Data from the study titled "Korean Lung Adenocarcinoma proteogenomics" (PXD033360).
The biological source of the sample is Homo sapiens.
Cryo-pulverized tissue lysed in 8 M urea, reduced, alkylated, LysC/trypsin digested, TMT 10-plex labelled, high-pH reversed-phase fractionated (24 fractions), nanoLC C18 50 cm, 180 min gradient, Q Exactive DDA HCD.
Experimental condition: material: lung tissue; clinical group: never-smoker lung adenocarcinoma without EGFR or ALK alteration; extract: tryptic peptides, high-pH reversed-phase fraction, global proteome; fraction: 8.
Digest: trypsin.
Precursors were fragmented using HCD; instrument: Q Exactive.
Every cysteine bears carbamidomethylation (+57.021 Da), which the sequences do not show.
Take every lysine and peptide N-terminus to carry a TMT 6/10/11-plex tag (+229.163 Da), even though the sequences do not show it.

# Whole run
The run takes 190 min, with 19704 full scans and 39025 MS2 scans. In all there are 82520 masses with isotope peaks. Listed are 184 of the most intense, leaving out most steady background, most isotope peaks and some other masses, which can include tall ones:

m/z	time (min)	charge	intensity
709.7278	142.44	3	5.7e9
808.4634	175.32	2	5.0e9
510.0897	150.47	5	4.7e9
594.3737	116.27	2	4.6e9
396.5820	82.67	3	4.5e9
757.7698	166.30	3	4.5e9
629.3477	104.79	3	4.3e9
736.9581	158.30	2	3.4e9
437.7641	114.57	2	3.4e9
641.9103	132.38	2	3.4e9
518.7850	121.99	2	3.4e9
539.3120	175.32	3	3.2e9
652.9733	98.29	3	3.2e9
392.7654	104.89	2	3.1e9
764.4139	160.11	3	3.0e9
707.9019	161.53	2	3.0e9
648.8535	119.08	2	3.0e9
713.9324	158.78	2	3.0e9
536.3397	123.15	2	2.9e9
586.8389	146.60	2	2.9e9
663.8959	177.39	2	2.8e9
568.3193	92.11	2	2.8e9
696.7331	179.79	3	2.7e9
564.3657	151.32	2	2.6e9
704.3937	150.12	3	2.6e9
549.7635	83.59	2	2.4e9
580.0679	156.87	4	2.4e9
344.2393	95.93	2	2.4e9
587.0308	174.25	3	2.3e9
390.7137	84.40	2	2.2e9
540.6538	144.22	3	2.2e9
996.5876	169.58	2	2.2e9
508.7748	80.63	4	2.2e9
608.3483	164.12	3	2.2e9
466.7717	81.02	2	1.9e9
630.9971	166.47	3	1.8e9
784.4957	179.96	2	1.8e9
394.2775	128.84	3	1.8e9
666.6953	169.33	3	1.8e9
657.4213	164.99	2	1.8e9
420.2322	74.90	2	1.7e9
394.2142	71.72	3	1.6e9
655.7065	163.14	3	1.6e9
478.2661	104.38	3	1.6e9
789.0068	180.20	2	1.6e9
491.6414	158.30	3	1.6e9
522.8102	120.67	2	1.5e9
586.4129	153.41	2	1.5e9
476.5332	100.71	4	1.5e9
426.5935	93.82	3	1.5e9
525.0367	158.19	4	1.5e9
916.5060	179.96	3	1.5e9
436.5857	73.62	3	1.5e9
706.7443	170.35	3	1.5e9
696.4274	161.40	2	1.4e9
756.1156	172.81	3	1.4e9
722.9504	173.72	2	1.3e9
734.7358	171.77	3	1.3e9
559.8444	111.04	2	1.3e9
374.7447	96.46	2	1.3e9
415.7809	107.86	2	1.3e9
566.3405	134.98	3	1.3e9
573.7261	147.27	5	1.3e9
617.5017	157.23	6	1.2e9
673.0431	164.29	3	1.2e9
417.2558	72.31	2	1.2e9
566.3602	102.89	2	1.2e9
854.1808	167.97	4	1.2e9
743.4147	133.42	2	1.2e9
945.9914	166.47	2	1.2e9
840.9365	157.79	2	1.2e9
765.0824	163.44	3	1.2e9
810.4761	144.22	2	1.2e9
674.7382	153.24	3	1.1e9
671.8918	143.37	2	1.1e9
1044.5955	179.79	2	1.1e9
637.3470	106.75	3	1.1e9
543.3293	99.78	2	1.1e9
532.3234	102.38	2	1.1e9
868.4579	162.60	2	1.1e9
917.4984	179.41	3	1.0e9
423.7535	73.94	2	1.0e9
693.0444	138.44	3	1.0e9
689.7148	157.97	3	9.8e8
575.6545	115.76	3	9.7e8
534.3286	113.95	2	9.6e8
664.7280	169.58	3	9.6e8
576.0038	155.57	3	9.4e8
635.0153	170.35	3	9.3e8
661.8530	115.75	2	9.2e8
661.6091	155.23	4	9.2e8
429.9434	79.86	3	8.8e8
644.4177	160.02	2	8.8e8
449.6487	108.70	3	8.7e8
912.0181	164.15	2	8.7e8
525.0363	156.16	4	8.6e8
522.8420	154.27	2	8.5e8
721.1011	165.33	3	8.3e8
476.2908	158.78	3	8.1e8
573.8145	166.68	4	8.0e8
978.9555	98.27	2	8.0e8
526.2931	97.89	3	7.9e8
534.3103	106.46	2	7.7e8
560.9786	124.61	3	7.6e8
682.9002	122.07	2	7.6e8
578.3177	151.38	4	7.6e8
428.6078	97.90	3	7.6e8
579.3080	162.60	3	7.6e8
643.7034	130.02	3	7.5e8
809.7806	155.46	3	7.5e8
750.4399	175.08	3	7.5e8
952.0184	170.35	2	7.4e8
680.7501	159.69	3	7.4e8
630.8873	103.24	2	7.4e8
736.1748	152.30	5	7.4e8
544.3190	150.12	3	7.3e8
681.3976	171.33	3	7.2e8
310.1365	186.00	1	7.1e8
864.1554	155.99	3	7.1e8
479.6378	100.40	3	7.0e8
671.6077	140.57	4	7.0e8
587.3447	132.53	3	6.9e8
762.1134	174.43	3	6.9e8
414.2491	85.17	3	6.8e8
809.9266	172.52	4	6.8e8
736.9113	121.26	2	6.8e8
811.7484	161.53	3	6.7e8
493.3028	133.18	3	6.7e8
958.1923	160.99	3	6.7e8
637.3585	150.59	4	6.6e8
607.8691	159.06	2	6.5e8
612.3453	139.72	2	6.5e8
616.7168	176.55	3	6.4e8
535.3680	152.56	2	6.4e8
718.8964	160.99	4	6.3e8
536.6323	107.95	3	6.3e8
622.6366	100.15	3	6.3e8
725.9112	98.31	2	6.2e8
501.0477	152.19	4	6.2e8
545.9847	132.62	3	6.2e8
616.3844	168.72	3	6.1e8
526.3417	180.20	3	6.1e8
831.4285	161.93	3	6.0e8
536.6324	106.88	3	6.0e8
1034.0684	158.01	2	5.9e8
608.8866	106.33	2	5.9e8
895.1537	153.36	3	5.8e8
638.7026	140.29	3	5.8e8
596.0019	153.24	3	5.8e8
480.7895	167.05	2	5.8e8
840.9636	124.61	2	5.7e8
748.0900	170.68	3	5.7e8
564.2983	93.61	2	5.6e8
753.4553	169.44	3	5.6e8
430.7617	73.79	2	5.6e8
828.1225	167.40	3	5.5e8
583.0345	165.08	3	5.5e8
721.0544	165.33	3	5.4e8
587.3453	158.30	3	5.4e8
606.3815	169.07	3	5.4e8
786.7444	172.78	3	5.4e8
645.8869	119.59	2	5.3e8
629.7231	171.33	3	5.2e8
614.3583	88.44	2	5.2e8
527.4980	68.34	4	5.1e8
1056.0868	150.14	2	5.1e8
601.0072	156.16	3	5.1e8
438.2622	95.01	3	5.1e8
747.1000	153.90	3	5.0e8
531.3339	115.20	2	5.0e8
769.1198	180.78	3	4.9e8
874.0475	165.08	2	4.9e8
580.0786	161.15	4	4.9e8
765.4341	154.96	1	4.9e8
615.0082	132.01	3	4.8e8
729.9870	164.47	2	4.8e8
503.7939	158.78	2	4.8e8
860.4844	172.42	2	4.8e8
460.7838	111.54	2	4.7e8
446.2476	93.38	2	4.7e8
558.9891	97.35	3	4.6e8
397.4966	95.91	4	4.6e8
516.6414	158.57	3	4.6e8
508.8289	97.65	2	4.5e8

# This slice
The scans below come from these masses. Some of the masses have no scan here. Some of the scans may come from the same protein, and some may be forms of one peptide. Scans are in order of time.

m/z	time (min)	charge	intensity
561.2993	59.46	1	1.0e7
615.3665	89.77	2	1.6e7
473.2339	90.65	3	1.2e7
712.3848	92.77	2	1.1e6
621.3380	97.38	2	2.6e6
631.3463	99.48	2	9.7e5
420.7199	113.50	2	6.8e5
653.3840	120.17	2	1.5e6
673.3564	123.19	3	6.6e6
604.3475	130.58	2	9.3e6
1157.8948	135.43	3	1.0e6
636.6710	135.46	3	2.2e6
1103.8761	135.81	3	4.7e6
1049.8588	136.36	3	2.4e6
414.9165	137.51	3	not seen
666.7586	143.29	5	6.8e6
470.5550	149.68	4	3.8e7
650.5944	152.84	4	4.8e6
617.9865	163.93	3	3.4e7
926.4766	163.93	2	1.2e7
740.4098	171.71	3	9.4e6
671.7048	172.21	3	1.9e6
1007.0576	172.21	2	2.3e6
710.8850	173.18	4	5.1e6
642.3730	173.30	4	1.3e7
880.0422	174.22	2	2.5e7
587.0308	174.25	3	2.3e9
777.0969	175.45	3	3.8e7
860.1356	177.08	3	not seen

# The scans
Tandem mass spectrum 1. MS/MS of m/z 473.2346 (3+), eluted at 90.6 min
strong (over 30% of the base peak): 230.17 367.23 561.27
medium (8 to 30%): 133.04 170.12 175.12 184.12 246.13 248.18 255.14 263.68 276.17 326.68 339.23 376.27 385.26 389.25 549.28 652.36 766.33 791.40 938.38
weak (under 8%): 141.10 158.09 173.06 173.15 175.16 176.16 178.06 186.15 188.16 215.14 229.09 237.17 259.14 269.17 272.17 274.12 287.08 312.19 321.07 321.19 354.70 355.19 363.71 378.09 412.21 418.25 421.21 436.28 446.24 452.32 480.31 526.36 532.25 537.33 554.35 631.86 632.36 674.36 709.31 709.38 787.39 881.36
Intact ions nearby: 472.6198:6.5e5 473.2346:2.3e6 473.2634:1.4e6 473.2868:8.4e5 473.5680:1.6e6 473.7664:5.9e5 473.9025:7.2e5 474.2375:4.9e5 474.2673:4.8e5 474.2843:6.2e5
Peptide candidates:
#1 HIGDGCCLTR (confident)
Source protein: Thiol S-methyltransferase TMT1B (TMT1B, Q6UX53)
Peaks accounted for: 175.12 is y1, 276.17 is y2, 389.25 is y3, 549.28 is y4, 709.31 is y5, 766.33 is y6, 881.36 is y7, 938.38 is y8, 367.23 is b1, 184.12 is b1²⁺, 480.31 is b2, 537.33 is b3, 269.17 is b3²⁺, 652.36 is b4, 326.68 is b4²⁺, 709.38 is b5, 355.19 is b5²⁺, 158.09 is y1-NH3, 259.14 is y2-NH3, 532.25 is y4-NH3, 339.23 is a1, 452.32 is a2, 173.06 is int(GD), 215.14 is int(LT), 246.13 is int(CL-CO), 274.12 is int(CL), 321.07 is int(CC), 378.09 is int(GCC), 133.04 is imm(C(cam)), 230.17 is tag ion

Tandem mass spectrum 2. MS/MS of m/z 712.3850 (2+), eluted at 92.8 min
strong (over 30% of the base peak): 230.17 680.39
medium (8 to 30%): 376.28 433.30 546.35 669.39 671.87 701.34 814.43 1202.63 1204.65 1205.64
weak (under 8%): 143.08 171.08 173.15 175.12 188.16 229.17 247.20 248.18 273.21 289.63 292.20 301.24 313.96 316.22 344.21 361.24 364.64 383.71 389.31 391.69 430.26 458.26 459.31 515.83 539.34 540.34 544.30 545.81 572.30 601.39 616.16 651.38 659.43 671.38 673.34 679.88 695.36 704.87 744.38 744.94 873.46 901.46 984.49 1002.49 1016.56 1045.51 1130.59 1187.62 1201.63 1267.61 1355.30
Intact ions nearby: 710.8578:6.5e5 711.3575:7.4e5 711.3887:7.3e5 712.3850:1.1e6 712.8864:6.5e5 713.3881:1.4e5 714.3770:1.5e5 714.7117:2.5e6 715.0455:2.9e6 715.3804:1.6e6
Peptide candidates:
#1 NNNELSM[+15.9949]K (probable)
Source protein: Peroxidasin homolog (PXDN, Q92626)
Peaks accounted for: 376.28 is y1, 344.21 is b1, 458.26 is b2, 572.30 is b3, 701.34 is b4, 814.43 is b5, 901.46 is b6, 459.31 is y2-CH4SO, 546.35 is y3-CH4SO, 659.43 is y4-CH4SO, 984.49 is b7-CH4SO, 316.22 is a1, 430.26 is a2, 544.30 is a3, 673.34 is a4, 680.39 is prec-CH4SO²⁺, 230.17 is tag ion

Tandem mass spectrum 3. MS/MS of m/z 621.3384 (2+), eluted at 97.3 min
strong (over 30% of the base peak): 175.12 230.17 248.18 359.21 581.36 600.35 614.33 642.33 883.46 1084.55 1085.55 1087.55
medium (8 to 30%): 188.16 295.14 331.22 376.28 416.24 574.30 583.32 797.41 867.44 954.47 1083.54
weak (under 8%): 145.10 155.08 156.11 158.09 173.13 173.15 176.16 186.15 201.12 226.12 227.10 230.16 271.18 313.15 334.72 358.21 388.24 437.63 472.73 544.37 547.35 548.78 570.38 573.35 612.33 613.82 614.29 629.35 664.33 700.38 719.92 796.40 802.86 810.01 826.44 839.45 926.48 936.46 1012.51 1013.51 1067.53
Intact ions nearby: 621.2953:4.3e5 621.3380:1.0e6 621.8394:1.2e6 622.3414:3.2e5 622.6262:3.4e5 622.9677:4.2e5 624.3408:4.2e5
Peptide candidates:
#1 EGPEPGASLR (confident)
Source protein: BLOC-3 complex member HPS1 (HPS1, Q92902)
Peaks accounted for: 175.12 is y1, 600.35 is y6, 826.44 is y8, 883.46 is y9, 359.21 is b1, 416.24 is b2, 642.33 is b4, 796.40 is b6, 867.44 is b7, 954.47 is b8, 158.09 is y1-NH3, 271.18 is y2-NH3, 358.21 is y3-NH3, 583.32 is y6-NH3, 936.46 is b8-H2O, 331.22 is a1, 388.24 is a2, 614.33 is a4, 839.45 is a7, 926.48 is a8, 612.33 is prec-H2O²⁺, 155.08 is int(GP), 173.13 is int(SL-CO), 201.12 is int(SL), 226.12 is int(PGA), 227.10 is int(PE), 313.15 is int(PGAS), 230.17 is tag ion

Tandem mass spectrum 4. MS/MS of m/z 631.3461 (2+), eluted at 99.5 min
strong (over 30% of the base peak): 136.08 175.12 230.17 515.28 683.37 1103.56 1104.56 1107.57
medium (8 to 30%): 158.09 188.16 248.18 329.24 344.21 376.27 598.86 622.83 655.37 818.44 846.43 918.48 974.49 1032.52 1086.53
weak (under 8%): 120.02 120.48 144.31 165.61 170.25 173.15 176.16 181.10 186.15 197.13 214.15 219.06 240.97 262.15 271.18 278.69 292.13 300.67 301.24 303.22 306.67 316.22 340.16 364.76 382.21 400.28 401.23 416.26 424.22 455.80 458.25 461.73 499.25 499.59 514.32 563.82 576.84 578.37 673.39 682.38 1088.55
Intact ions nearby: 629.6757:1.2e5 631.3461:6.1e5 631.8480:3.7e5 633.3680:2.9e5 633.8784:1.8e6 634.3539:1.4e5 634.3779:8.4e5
Peptide candidates:
#1 NGGGPAYQLR (confident)
Source protein: Pleckstrin homology domain-containing family A member 6 (PLEKHA6, Q9Y2H5)
Peaks accounted for: 175.12 is y1, 416.26 is y3, 918.48 is y9, 344.21 is b1, 401.23 is b2, 458.25 is b3, 515.28 is b4, 683.37 is b6, 846.43 is b7, 974.49 is b8, 158.09 is y1-NH3, 271.18 is y2-NH3, 316.22 is a1, 655.37 is a6, 818.44 is a7, 622.83 is prec-NH3²⁺, 136.08 is imm(Y), 230.17 is tag ion

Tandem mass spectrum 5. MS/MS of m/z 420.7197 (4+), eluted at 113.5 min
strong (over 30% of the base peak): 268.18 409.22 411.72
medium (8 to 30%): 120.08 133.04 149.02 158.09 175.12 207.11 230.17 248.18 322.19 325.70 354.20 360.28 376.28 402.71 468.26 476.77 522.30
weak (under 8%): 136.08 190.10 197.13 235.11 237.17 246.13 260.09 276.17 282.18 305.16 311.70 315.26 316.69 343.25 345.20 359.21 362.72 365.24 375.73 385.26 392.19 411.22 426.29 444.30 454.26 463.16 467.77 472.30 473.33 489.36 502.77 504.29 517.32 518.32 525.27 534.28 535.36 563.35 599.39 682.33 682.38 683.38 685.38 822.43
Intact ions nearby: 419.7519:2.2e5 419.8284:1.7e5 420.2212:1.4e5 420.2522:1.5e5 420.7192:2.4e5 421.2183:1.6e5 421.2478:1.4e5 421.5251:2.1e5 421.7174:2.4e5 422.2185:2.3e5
Peptide candidates: none found

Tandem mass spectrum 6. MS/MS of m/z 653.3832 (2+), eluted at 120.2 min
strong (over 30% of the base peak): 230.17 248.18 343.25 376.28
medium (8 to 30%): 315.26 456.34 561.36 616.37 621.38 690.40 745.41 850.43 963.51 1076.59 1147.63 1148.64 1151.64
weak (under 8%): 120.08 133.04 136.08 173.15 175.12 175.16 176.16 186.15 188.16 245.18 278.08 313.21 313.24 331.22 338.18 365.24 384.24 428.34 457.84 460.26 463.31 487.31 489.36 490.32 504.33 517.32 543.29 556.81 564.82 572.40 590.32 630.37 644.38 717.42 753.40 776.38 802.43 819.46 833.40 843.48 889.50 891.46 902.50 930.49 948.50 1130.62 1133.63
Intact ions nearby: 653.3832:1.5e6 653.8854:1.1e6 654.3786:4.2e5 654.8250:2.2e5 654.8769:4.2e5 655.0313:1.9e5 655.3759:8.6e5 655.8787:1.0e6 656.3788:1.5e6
Peptide candidates:
#1 LLCEGQK (confident)
Source protein: Threonine aspartase 1 (TASP1, Q9H6P5)
Peaks accounted for: 376.28 is y1, 504.33 is y2, 561.36 is y3, 690.40 is y4, 850.43 is y5, 963.51 is y6, 343.25 is b1, 456.34 is b2, 616.37 is b3, 745.41 is b4, 802.43 is b5, 930.49 is b6, 487.31 is y2-NH3, 833.40 is y5-NH3, 315.26 is a1, 428.34 is a2, 717.42 is a4, 902.50 is a6, 644.38 is prec-H2O²⁺, 133.04 is imm(C(cam)), 230.17 is tag ion

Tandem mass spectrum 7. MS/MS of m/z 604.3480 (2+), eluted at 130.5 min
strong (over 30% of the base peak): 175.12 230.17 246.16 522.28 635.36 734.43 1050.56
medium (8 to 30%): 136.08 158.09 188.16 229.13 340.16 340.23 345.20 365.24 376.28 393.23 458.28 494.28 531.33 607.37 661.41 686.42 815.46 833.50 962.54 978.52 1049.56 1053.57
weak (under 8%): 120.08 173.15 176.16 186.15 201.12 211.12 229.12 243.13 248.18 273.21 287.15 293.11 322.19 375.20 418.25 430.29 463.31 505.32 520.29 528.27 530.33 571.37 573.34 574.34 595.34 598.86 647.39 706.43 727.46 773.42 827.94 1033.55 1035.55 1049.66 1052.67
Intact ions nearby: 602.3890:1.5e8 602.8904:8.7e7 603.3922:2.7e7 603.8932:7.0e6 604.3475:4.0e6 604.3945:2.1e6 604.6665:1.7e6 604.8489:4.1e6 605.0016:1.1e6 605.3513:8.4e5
Peptide candidates:
#1 YEIVVEAR (confident)
Source protein: Cadherin-5 (CDH5, P33151)
Peaks accounted for: 175.12 is y1, 246.16 is y2, 375.20 is y3, 573.34 is y5, 686.42 is y6, 815.46 is y7, 393.23 is b1, 522.28 is b2, 635.36 is b3, 734.43 is b4, 833.50 is b5, 962.54 is b6, 158.09 is y1-NH3, 229.13 is y2-NH3, 365.24 is a1, 494.28 is a2, 607.37 is a3, 706.43 is a4, 595.34 is prec-H2O²⁺, 201.12 is int(VE-CO), 229.12 is int(VE), 243.13 is int(EI), 136.08 is imm(Y), 230.17 is tag ion

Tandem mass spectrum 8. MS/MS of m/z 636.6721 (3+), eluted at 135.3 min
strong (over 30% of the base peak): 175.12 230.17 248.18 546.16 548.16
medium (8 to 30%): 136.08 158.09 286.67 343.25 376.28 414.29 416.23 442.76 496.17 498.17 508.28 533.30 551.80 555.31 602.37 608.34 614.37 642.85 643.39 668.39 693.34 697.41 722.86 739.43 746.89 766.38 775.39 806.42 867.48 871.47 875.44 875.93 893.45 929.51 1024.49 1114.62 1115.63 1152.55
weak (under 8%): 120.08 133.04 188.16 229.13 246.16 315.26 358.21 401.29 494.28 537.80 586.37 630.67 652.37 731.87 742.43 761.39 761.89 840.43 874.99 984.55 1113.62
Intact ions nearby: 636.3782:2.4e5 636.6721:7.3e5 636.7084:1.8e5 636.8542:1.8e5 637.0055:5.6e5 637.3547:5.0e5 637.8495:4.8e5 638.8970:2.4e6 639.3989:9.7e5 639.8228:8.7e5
Peptide candidates:
#1 ADRLAQMSICSSLAR (confident)
Source protein: 3'(2'),5'-bisphosphate nucleotidase 1 (BPNT1, O95861)
Peaks accounted for: 175.12 is y1, 246.16 is y2, 533.30 is y5, 693.34 is y6, 806.42 is y7, 893.45 is y8, 1024.49 is y9, 1152.55 is y10, 746.89 is y13²⁺, 416.23 is b2, 286.67 is b3²⁺, 442.76 is b6²⁺, 508.28 is b7²⁺, 551.80 is b8²⁺, 608.34 is b9²⁺, 731.87 is b11²⁺, 775.39 is b12²⁺, 158.09 is y1-NH3, 229.13 is y2-NH3, 875.44 is y8-H2O, 555.31 is b3-NH3, 668.39 is b4-NH3, 739.43 is b5-NH3, 867.48 is b6-NH3, 722.86 is b11-H2O²⁺, 766.38 is b12-H2O²⁺, 630.67 is prec-H2O³⁺, 133.04 is imm(C(cam)), 230.17 is tag ion

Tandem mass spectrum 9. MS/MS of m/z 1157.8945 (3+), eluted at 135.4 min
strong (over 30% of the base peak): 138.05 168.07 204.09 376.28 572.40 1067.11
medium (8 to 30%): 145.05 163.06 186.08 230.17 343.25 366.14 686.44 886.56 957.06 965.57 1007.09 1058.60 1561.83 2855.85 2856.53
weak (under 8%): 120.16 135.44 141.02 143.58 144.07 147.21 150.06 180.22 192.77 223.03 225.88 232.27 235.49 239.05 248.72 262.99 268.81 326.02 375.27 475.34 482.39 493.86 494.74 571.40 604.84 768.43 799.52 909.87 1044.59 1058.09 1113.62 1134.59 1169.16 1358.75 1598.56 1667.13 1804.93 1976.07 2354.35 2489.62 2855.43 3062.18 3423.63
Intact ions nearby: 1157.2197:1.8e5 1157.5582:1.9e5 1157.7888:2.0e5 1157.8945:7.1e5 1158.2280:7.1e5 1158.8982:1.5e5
Peptide candidates:
#1 LSQGN[+1540.5285]TTLSINPVK as its M+1 isotope (probable)
Source protein: Cell adhesion molecule CEACAM1 (CEACAM1, P13688)
Peaks accounted for: 376.28 is y1, 475.34 is y2, 572.40 is y3, 686.44 is y4, 799.52 is y5, 886.56 is y6, 343.25 is b1, 1044.59 is b8, 1358.75 is b11, 1113.62 is b9-H2O, 138.05 is HexNAc fragment oxonium, 144.07 is HexNAc fragment oxonium, 168.07 is HexNAc-2H2O oxonium, 186.08 is HexNAc-H2O oxonium, 204.09 is HexNAc oxonium, 366.14 is HexHexNAc oxonium, 965.57 is Y0²⁺, 1067.11 is Y1²⁺, 230.17 is tag ion

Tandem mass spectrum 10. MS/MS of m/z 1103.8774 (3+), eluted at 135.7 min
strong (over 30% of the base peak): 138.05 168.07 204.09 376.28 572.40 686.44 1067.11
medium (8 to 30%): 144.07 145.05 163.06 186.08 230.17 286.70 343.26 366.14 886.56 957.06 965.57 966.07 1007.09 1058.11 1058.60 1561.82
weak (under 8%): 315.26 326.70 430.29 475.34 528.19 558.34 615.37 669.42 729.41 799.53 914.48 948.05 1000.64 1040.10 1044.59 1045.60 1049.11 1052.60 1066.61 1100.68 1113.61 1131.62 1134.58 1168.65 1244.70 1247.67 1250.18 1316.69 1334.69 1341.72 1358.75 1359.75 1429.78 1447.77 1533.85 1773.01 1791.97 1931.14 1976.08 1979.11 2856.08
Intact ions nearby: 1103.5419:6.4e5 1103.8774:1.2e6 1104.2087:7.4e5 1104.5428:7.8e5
Peptide candidates:
#1 LSQGN[+1378.4757]TTLSINPVK as its M+1 isotope (probable)
Source protein: Cell adhesion molecule CEACAM1 (CEACAM1, P13688)
Peaks accounted for: 376.28 is y1, 475.34 is y2, 572.40 is y3, 286.70 is y3²⁺, 686.44 is y4, 799.53 is y5, 886.56 is y6, 1100.68 is y8, 343.26 is b1, 430.29 is b2, 558.34 is b3, 615.37 is b4, 729.41 is b5, 1044.59 is b8, 1131.62 is b9, 1244.70 is b10, 1358.75 is b11, 669.42 is y4-NH3, 914.48 is b7-NH3, 1113.61 is b9-H2O, 1341.72 is b11-NH3, 315.26 is a1, 138.05 is HexNAc fragment oxonium, 144.07 is HexNAc fragment oxonium, 168.07 is HexNAc-2H2O oxonium, 186.08 is HexNAc-H2O oxonium, 204.09 is HexNAc oxonium, 366.14 is HexHexNAc oxonium, 528.19 is Hex2HexNAc oxonium, 965.57 is Y0²⁺, 1067.11 is Y1²⁺, 1168.65 is Y2²⁺, 230.17 is tag ion, 966.07 is Y0²⁺ M+1, 1045.60 is b8 M+1, 1359.75 is b11 M+1

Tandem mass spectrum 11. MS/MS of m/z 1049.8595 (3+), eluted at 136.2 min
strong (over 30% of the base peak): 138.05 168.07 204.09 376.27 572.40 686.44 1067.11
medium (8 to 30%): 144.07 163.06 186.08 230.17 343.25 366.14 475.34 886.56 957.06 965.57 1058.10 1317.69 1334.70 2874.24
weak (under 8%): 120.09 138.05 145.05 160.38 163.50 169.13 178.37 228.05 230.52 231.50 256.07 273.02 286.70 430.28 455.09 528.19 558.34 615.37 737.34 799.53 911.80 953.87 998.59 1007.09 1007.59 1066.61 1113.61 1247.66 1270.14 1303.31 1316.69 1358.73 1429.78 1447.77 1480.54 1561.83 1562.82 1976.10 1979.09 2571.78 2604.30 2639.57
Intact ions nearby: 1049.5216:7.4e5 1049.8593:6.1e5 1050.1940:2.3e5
Peptide candidates:
#1 LSQGN[+1216.4229]TTLSINPVK as its M+1 isotope (probable)
Source protein: Cell adhesion molecule CEACAM1 (CEACAM1, P13688)
Peaks accounted for: 376.27 is y1, 475.34 is y2, 572.40 is y3, 286.70 is y3²⁺, 686.44 is y4, 799.53 is y5, 886.56 is y6, 343.25 is b1, 430.28 is b2, 558.34 is b3, 615.37 is b4, 1358.73 is b11, 1113.61 is b9-H2O, 138.05 is HexNAc fragment oxonium, 144.07 is HexNAc fragment oxonium, 168.07 is HexNAc-2H2O oxonium, 186.08 is HexNAc-H2O oxonium, 204.09 is HexNAc oxonium, 366.14 is HexHexNAc oxonium, 528.19 is Hex2HexNAc oxonium, 965.57 is Y0²⁺, 1067.11 is Y1²⁺, 230.17 is tag ion

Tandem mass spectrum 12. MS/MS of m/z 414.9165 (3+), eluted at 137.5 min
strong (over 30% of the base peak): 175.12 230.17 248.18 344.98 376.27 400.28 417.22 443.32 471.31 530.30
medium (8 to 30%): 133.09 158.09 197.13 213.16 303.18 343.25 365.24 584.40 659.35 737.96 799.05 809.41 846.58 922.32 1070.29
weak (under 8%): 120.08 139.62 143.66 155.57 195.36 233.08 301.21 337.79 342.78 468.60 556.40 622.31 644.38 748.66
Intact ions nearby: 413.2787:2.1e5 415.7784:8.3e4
Peptide candidates:
#1 LGALELNQR (confident)
Source protein: TBC1 domain family member 30 (TBC1D30, Q9Y2I9)
Peaks accounted for: 175.12 is y1, 303.18 is y2, 417.22 is y3, 530.30 is y4, 659.35 is y5, 343.25 is b1, 400.28 is b2, 471.31 is b3, 584.40 is b4, 158.09 is y1-NH3, 443.32 is a3, 556.40 is a4, 230.17 is tag ion

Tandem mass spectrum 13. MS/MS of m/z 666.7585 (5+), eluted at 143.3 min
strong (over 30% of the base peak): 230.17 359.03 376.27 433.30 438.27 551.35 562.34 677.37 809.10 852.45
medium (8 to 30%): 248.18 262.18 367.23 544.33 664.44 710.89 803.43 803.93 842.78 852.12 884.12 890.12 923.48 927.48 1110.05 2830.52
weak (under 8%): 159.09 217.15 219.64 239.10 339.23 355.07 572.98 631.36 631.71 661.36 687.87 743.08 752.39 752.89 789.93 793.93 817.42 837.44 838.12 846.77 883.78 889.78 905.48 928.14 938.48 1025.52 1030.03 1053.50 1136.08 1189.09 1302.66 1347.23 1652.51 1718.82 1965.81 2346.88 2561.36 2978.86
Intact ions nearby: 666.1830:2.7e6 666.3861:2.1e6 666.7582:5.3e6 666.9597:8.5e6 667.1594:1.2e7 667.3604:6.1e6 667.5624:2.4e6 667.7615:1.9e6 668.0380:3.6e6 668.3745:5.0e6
Peptide candidates:
#1 HALLEEENRVWHLVRPTDEVDEGK (confident)
Source protein: Plexin-B2 (PLXNB2, O15031)
Peaks accounted for: 376.27 is y1, 433.30 is y2, 217.15 is y2²⁺, 562.34 is y3, 677.37 is y4, 905.48 is y6, 793.93 is y12²⁺, 367.23 is b1, 438.27 is b2, 219.64 is b2²⁺, 551.35 is b3, 664.44 is b4, 661.36 is b9²⁺, 710.89 is b10²⁺, 803.93 is b11²⁺, 809.10 is b18³⁺, 852.12 is b19³⁺, 923.48 is b21³⁺, 544.33 is y3-H2O, 339.23 is a1, 159.09 is imm(W), 230.17 is tag ion, 852.45 is b19³⁺ M+1

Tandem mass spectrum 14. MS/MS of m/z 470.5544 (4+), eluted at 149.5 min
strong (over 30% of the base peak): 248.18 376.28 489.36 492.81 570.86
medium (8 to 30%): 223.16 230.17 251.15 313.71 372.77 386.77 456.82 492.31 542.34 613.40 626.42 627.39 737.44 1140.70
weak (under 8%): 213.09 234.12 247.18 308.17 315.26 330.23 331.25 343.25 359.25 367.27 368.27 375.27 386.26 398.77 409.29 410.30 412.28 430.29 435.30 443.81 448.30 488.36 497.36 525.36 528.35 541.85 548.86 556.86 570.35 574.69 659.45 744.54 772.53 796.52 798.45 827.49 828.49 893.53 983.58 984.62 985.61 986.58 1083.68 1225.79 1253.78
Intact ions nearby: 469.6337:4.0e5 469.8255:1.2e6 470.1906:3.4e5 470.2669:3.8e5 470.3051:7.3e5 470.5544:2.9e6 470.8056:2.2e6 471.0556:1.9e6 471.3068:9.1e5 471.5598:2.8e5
Peptide candidates:
#1 NFPALLVRILHK (unlikely)
#2 FYLLKEHLK as its M+1 isotope (unlikely)
Source protein: RPA-related protein RADX (RADX, Q6NSI4), if the peptide is right
Peaks accounted for under the best match: 376.28 is y1, 626.42 is y3, 313.71 is y3²⁺, 247.18 is y4³⁺, 448.30 is y5²⁺, 984.62 is b7, 1140.70 is b8, 570.86 is b8²⁺, 1253.78 is b9, 627.39 is b9²⁺, 359.25 is y1-NH3, 1225.79 is a9, 230.17 is tag ion

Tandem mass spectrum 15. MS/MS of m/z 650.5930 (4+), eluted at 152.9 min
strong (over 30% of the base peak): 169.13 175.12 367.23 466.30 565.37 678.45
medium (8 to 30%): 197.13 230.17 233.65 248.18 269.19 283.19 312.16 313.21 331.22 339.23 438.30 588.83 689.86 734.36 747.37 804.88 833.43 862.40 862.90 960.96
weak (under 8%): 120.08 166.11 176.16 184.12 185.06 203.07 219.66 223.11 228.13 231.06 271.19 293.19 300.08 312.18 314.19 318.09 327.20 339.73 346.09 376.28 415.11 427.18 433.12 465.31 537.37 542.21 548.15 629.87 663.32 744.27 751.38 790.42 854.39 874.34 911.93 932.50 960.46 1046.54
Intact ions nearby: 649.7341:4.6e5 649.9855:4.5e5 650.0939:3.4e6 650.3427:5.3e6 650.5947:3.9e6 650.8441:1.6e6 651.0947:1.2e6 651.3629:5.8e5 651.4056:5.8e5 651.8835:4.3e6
Peptide candidates:
#1 HVVLPVDDDSDLNVVASFDRR as its M+2 isotope (confident)
Source protein: Retinoblastoma-binding protein 5 (RBBP5, Q15291)
Peaks accounted for: 175.12 is y1, 331.22 is y2, 166.11 is y2²⁺, 751.38 is y6, 588.83 is y10²⁺, 689.86 is y12²⁺, 747.37 is y13²⁺, 804.88 is y14²⁺, 862.40 is y15²⁺, 911.93 is y16²⁺, 960.46 is y17²⁺, 367.23 is b1, 184.12 is b1²⁺, 466.30 is b2, 233.65 is b2²⁺, 565.37 is b3, 283.19 is b3²⁺, 678.45 is b4, 339.73 is b4²⁺, 313.21 is y2-H2O, 314.19 is y2-NH3, 663.32 is y5-NH3, 734.36 is y6-NH3, 833.43 is y7-NH3, 932.50 is y8-NH3, 1046.54 is y9-NH3, 339.23 is a1, 438.30 is a2, 537.37 is a3, 169.13 is int(PV-CO), 185.06 is int(DS-H2O), 197.13 is int(PV), 203.07 is int(DS), 228.13 is int(LN), 231.06 is int(DD), 300.08 is int(DDS-H2O), 312.16 is int(PVD), 318.09 is int(DDS), 327.20 is int(LNV), 346.09 is int(DDD), 427.18 is int(PVDD), 433.12 is int(DDDS), 542.21 is int(PVDDD), 120.08 is imm(F), 230.17 is tag ion, 862.90 is y15²⁺ M+1, 960.96 is y17²⁺ M+1

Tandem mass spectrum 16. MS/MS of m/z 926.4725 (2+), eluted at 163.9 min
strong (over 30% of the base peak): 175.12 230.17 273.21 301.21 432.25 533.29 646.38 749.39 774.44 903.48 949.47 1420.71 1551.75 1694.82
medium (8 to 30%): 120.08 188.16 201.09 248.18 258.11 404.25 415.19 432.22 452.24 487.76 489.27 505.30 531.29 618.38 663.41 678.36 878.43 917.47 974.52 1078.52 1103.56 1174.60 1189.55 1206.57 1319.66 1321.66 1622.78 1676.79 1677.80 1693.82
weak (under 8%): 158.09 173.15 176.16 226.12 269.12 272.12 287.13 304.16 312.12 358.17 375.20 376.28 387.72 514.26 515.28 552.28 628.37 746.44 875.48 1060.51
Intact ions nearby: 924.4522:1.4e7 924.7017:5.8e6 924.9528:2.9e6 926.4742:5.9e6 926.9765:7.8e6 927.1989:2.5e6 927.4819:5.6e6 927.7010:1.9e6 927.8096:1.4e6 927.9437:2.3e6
Peptide candidates:
#1 AMTLQEAEAFVGAER (confident)
Source protein: Plexin-B2 (PLXNB2, O15031)
Peaks accounted for: 175.12 is y1, 304.16 is y2, 375.20 is y3, 432.22 is y4, 531.29 is y5, 678.36 is y6, 749.39 is y7, 878.43 is y8, 949.47 is y9, 1078.52 is y10, 1206.57 is y11, 1319.66 is y12, 1420.71 is y13, 1551.75 is y14, 301.21 is b1, 432.25 is b2, 533.29 is b3, 646.38 is b4, 774.44 is b5, 903.48 is b6, 974.52 is b7, 1103.56 is b8, 1174.60 is b9, 1321.66 is b10, 158.09 is y1-NH3, 287.13 is y2-NH3, 358.17 is y3-NH3, 415.19 is y4-NH3, 514.26 is y5-NH3, 1060.51 is y10-H2O, 1189.55 is y11-NH3, 515.28 is b3-H2O, 628.37 is b4-H2O, 273.21 is a1, 404.25 is a2, 505.30 is a3, 618.38 is a4, 746.44 is a5, 875.48 is a6, 917.47 is prec-H2O²⁺, 201.09 is int(EA), 258.11 is int(QE), 272.12 is int(AEA), 120.08 is imm(F), 230.17 is tag ion

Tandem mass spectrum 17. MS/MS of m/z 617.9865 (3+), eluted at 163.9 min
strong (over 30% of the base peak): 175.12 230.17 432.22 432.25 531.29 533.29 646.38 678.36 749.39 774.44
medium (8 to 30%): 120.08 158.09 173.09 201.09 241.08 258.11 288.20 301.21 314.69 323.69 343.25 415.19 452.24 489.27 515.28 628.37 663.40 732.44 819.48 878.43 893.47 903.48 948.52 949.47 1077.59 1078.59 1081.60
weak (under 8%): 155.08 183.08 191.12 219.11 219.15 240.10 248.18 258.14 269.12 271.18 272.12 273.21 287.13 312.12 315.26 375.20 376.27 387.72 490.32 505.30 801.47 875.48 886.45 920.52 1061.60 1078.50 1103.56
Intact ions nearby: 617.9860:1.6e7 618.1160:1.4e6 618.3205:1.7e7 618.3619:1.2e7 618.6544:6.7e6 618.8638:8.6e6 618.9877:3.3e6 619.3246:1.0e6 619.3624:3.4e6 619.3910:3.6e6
Same neutral mass as scan 16, in a different charge state and at about the same time. Recurring here: that scan's y1, y3, y4, y5, y6, y7, y8 and y9.
Peptide candidates:
#1 AMTLQEAEAFVGAER (confident)
Source protein: Plexin-B2 (PLXNB2, O15031)
Peaks accounted for: 175.12 is y1, 375.20 is y3, 432.22 is y4, 531.29 is y5, 678.36 is y6, 749.39 is y7, 878.43 is y8, 949.47 is y9, 301.21 is b1, 432.25 is b2, 533.29 is b3, 646.38 is b4, 774.44 is b5, 903.48 is b6, 1103.56 is b8, 158.09 is y1-NH3, 287.13 is y2-NH3, 415.19 is y4-NH3, 515.28 is b3-H2O, 628.37 is b4-H2O, 886.45 is b6-NH3, 273.21 is a1, 505.30 is a3, 875.48 is a6, 173.09 is int(EA-CO), 183.08 is int(EA-H2O), 191.12 is int(AF-CO), 201.09 is int(EA), 219.11 is int(AF), 240.10 is int(QE-H2O), 258.11 is int(QE), 272.12 is int(AEA), 120.08 is imm(F), 230.17 is tag ion

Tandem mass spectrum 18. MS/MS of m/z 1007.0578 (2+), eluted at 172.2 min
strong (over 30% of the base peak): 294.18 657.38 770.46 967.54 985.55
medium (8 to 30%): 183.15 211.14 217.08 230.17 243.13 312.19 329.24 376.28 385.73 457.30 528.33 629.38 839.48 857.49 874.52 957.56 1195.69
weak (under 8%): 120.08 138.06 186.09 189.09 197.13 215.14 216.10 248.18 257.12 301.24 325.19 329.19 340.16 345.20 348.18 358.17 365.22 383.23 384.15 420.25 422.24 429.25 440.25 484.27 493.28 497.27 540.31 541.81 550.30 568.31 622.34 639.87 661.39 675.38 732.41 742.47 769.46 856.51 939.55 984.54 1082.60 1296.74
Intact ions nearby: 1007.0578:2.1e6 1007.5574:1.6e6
Peptide candidates:
#1 VQAELSQPLTAGGAISEL (confident)
Source protein: Retinoblastoma-binding protein 5 (RBBP5, Q15291)
Peaks accounted for: 348.18 is y3, 329.24 is b1, 457.30 is b2, 528.33 is b3, 657.38 is b4, 770.46 is b5, 857.49 is b6, 985.55 is b7, 1082.60 is b8, 1195.69 is b9, 1296.74 is b10, 243.13 is y2-H2O, 839.48 is b6-H2O, 967.54 is b7-H2O, 301.24 is a1, 629.38 is a4, 742.47 is a5, 957.56 is a7, 183.15 is int(PL-CO), 186.09 is int(AGG), 189.09 is int(SE-CO), 197.13 is int(LT-H2O), 211.14 is int(PL), 215.14 is int(LT), 216.10 is int(SQ), 217.08 is int(SE), 257.12 is int(AGGA), 294.18 is int(PLT-H2O), 312.19 is int(PLT), 383.23 is int(PLTA), 440.25 is int(QPLT), 497.27 is int(PLTAGG), 230.17 is tag ion

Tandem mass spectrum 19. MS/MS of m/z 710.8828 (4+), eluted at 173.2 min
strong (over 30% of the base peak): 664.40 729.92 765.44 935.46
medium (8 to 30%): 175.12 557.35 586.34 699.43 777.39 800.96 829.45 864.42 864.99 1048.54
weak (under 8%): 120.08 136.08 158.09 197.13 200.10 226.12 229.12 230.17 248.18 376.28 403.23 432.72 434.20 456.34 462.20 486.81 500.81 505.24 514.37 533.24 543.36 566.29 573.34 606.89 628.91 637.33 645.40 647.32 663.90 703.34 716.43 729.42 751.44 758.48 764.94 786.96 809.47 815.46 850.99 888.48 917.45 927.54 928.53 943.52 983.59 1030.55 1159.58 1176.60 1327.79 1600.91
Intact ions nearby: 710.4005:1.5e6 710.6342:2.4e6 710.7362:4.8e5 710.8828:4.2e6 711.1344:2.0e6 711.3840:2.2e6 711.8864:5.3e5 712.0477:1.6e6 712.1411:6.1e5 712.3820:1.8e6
Peptide candidates:
#1 YLRLPQLVDMAAQIASGM[+15.9949]AYVER (confident)
Source protein: Proto-oncogene tyrosine-protein kinase Src (SRC, P12931)
Peaks accounted for: 175.12 is y1, 403.23 is y3, 566.29 is y4, 637.33 is y5, 500.81 is b6²⁺, 557.35 is b7²⁺, 606.89 is b8²⁺, 1327.79 is b9, 664.40 is b9²⁺, 729.92 is b10²⁺, 765.44 is b11²⁺, 1600.91 is b12, 800.96 is b12²⁺, 864.99 is b13²⁺, 158.09 is y1-NH3, 777.39 is y7-CH4SO, 864.42 is y8-CH4SO, 935.46 is y9-CH4SO, 1048.54 is y10-CH4SO, 1176.60 is y11-CH4SO, 647.32 is y12-H2O²⁺, 645.40 is b3-NH3, 758.48 is b4-NH3, 983.59 is b6-NH3, 200.10 is int(AQ), 226.12 is int(PQ), 229.12 is int(VE), 136.08 is imm(Y), 230.17 is tag ion
Looks chimeric with: AVEGLLDATSGADADLLLR (3+), giving 514.37 is y4, 586.34 is b4, 699.43 is b5, 815.46 is y7, 927.54 is b7, 943.52 is y9, 1030.55 is y10

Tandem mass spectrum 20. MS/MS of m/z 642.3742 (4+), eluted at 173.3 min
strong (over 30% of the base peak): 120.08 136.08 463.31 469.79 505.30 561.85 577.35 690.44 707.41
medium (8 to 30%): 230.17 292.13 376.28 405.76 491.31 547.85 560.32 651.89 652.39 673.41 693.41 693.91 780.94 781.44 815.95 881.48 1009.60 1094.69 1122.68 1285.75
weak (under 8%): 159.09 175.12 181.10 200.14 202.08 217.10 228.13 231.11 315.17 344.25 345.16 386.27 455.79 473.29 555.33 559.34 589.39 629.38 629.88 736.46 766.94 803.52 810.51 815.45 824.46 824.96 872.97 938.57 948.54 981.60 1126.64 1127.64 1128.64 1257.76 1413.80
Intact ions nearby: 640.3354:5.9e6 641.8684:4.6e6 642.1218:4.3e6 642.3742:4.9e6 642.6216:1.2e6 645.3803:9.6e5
Peptide candidates:
#1 RPVVEQALYQFSNLLNSK as its M+2 isotope (confident)
Source protein: Plexin-B2 (PLXNB2, O15031)
Peaks accounted for: 376.28 is y1, 463.31 is y2, 577.35 is y3, 690.44 is y4, 803.52 is y5, 386.27 is b1, 810.51 is b5, 405.76 is b5²⁺, 938.57 is b6, 469.79 is b6²⁺, 1009.60 is b7, 505.30 is b7²⁺, 1122.68 is b8, 561.85 is b8²⁺, 1285.75 is b9, 1413.80 is b10, 707.41 is b10²⁺, 780.94 is b11²⁺, 824.46 is b12²⁺, 881.48 is b13²⁺, 559.34 is y3-H2O, 560.32 is y3-NH3, 673.41 is y4-NH3, 815.45 is b12-H2O²⁺, 872.97 is b13-NH3²⁺, 981.60 is a7, 1094.69 is a8, 1257.76 is a9, 200.14 is int(NL-CO), 202.08 is int(SN), 228.13 is int(NL), 292.13 is int(YQ), 315.17 is int(SNL), 120.08 is imm(F), 136.08 is imm(Y), 230.17 is tag ion, 781.44 is b11²⁺ M+1, 815.95 is b12-H2O²⁺ M+1, 824.96 is b12²⁺ M+1

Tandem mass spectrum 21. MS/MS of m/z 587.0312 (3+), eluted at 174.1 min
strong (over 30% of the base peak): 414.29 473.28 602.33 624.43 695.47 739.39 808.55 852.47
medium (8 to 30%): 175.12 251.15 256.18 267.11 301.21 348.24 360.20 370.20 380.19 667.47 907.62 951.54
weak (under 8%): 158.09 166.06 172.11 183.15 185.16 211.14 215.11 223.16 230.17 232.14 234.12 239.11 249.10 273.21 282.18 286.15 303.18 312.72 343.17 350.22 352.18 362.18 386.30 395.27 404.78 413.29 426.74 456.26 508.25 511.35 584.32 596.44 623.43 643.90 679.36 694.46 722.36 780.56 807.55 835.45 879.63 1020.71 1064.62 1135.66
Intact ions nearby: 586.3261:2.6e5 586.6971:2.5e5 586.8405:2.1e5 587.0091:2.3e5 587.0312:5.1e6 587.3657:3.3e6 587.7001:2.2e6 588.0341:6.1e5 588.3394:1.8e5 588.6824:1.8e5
Peptide candidates:
#1 ALPLALVLHELGAGR (confident)
Source protein: Thymidine phosphorylase (TYMP, P19971)
Peaks accounted for: 175.12 is y1, 232.14 is y2, 303.18 is y3, 360.20 is y4, 473.28 is y5, 602.33 is y6, 739.39 is y7, 370.20 is y7²⁺, 852.47 is y8, 426.74 is y8²⁺, 951.54 is y9, 1064.62 is y10, 1135.66 is y11, 301.21 is b1, 414.29 is b2, 511.35 is b3, 624.43 is b4, 695.47 is b5, 808.55 is b6, 907.62 is b7, 1020.71 is b8, 643.90 is b10²⁺, 158.09 is y1-NH3, 215.11 is y2-NH3, 286.15 is y3-NH3, 343.17 is y4-NH3, 456.26 is y5-NH3, 584.32 is y6-H2O, 722.36 is y7-NH3, 835.45 is y8-NH3, 273.21 is a1, 386.30 is a2, 596.44 is a4, 667.47 is a5, 780.56 is a6, 879.63 is a7, 183.15 is int(LP-CO), 211.14 is int(LP), 223.16 is int(LH-CO), 239.11 is int(HE-CO), 249.10 is int(HE-H2O), 251.15 is int(LH), 267.11 is int(HE), 282.18 is int(PLA), 350.22 is int(VLH), 362.18 is int(LHE-H2O), 380.19 is int(LHE), 395.27 is int(LPLA), 230.17 is tag ion

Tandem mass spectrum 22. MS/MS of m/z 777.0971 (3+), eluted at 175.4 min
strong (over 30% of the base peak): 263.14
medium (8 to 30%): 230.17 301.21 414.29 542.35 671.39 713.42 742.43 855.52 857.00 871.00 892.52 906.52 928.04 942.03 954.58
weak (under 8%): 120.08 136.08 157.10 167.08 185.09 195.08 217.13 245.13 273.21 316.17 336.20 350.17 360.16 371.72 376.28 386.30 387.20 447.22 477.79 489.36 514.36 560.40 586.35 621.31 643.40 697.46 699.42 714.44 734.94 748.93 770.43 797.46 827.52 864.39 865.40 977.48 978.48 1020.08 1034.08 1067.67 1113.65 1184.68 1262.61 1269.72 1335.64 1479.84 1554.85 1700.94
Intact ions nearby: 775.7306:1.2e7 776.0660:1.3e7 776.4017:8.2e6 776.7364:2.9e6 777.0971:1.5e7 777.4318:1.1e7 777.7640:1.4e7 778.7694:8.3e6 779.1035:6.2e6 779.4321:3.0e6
Peptide candidates:
#1 ALQEALVLSDRAPFAAPSPF (confident)
Source protein: Thymidine phosphorylase (TYMP, P19971)
Peaks accounted for: 263.14 is y2, 350.17 is y3, 447.22 is y4, 1262.61 is y12, 301.21 is b1, 414.29 is b2, 542.35 is b3, 671.39 is b4, 742.43 is b5, 855.52 is b6, 954.58 is b7, 1067.67 is b8, 1269.72 is b10, 713.42 is b11²⁺, 748.93 is b12²⁺, 797.46 is b13²⁺, 871.00 is b14²⁺, 906.52 is b15²⁺, 942.03 is b16²⁺, 1034.08 is b18²⁺, 245.13 is y2-H2O, 1479.84 is b12-NH3, 273.21 is a1, 386.30 is a2, 514.36 is a3, 643.40 is a4, 714.44 is a5, 827.52 is a6, 157.10 is int(PS-CO), 167.08 is int(PS-H2O), 185.09 is int(PS), 316.17 is int(APF), 387.20 is int(APFA), 120.08 is imm(F), 230.17 is tag ion

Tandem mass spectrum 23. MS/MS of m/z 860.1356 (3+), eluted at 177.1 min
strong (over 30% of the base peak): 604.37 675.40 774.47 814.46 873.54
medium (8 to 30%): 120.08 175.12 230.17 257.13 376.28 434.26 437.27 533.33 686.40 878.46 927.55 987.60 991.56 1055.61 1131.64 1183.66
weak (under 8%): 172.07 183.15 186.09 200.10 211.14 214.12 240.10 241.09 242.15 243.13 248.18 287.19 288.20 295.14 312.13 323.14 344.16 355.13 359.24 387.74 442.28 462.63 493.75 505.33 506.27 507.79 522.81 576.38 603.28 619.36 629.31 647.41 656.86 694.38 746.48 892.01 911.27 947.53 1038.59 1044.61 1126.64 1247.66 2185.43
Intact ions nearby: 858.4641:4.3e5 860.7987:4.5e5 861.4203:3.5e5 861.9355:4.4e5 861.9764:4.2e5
Peptide candidates:
#1 GFVAAVVNGSAQGAQIGAMLM[+15.9949]AIR as its M+1 isotope (confident)
Source protein: Thymidine phosphorylase (TYMP, P19971)
Peaks accounted for: 175.12 is y1, 288.20 is y2, 359.24 is y3, 506.27 is y4, 619.36 is y5, 878.46 is y8, 991.56 is y9, 1247.66 is y12, 287.19 is b1, 434.26 is b2, 533.33 is b3, 604.37 is b4, 675.40 is b5, 774.47 is b6, 873.54 is b7, 1044.61 is b9, 1131.64 is b10, 442.28 is y4-CH4SO, 686.40 is y6-CH4SO, 814.46 is y8-CH4SO, 927.55 is y9-CH4SO, 1055.61 is y10-CH4SO, 1126.64 is y11-CH4SO, 1183.66 is y12-CH4SO, 505.33 is a3, 576.38 is a4, 647.41 is a5, 746.48 is a6, 172.07 is int(NG), 186.09 is int(QG), 200.10 is int(AQ), 214.12 is int(VN), 242.15 is int(QI), 257.13 is int(AQG), 344.16 is int(GSAQ), 120.08 is imm(F), 230.17 is tag ion

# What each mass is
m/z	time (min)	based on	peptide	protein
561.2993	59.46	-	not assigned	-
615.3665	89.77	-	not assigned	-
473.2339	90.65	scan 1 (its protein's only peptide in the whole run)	HIGDGCCLTR	TMT1B (rests on one peptide)
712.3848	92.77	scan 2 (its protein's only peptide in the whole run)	NNNELSM[+15.9949]K	PXDN (rests on one peptide)
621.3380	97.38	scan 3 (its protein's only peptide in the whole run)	EGPEPGASLR	HPS1 (rests on one peptide)
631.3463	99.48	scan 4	NGGGPAYQLR	PLEKHA6
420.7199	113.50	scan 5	not assigned	-
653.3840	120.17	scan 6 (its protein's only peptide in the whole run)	LLCEGQK	TASP1 (rests on one peptide)
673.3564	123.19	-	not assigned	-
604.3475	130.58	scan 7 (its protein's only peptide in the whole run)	YEIVVEAR	CDH5 (rests on one peptide)
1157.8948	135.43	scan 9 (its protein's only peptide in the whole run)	LSQGN[+1540.5285]TTLSINPVK as its M+1 isotope	CEACAM1 (rests on one peptide)
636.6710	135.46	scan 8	ADRLAQMSICSSLAR	BPNT1
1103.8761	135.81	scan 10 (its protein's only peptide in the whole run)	LSQGN[+1378.4757]TTLSINPVK as its M+1 isotope	CEACAM1 (rests on one peptide)
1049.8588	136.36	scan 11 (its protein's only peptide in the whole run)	LSQGN[+1216.4229]TTLSINPVK as its M+1 isotope	CEACAM1 (rests on one peptide)
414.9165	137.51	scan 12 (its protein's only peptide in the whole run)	LGALELNQR	TBC1D30 (rests on one peptide)
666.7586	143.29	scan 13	HALLEEENRVWHLVRPTDEVDEGK	PLXNB2
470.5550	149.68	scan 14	NFPALLVRILHK (only a guess)	RADX, if the peptide is right
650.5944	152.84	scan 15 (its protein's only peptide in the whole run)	HVVLPVDDDSDLNVVASFDRR as its M+2 isotope	RBBP5 (rests on one peptide)
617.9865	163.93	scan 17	AMTLQEAEAFVGAER	PLXNB2
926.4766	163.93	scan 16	AMTLQEAEAFVGAER	PLXNB2
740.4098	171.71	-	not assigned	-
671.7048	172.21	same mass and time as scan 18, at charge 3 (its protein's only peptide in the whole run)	VQAELSQPLTAGGAISEL	RBBP5 (rests on one peptide)
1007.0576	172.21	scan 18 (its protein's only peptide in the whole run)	VQAELSQPLTAGGAISEL	RBBP5 (rests on one peptide)
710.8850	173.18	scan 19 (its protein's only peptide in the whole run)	YLRLPQLVDMAAQIASGM[+15.9949]AYVER	SRC (rests on one peptide)
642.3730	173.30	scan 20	RPVVEQALYQFSNLLNSK as its M+2 isotope	PLXNB2
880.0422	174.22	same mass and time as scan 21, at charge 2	ALPLALVLHELGAGR	TYMP
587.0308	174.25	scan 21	ALPLALVLHELGAGR	TYMP
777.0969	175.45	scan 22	ALQEALVLSDRAPFAAPSPF	TYMP
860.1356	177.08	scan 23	GFVAAVVNGSAQGAQIGAMLM[+15.9949]AIR as its M+1 isotope	TYMP

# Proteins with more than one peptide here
- Scans 13, 16, 17 and 20: 3 peptides of Plexin-B2 (PLXNB2, O15031). These scans cover residues 1122-1136, 1309-1326 and 1579-1602 of its 1838 residues.
- Scans 15 and 18: 2 peptides of Retinoblastoma-binding protein 5 (RBBP5, Q15291). These scans cover residues 142-162 and 520-537 of its 538 residues.
- Scans 21, 22 and 23: 3 peptides of Thymidine phosphorylase (TYMP, P19971). These scans cover residues 56-79, 394-408 and 454-473 of its 482 residues.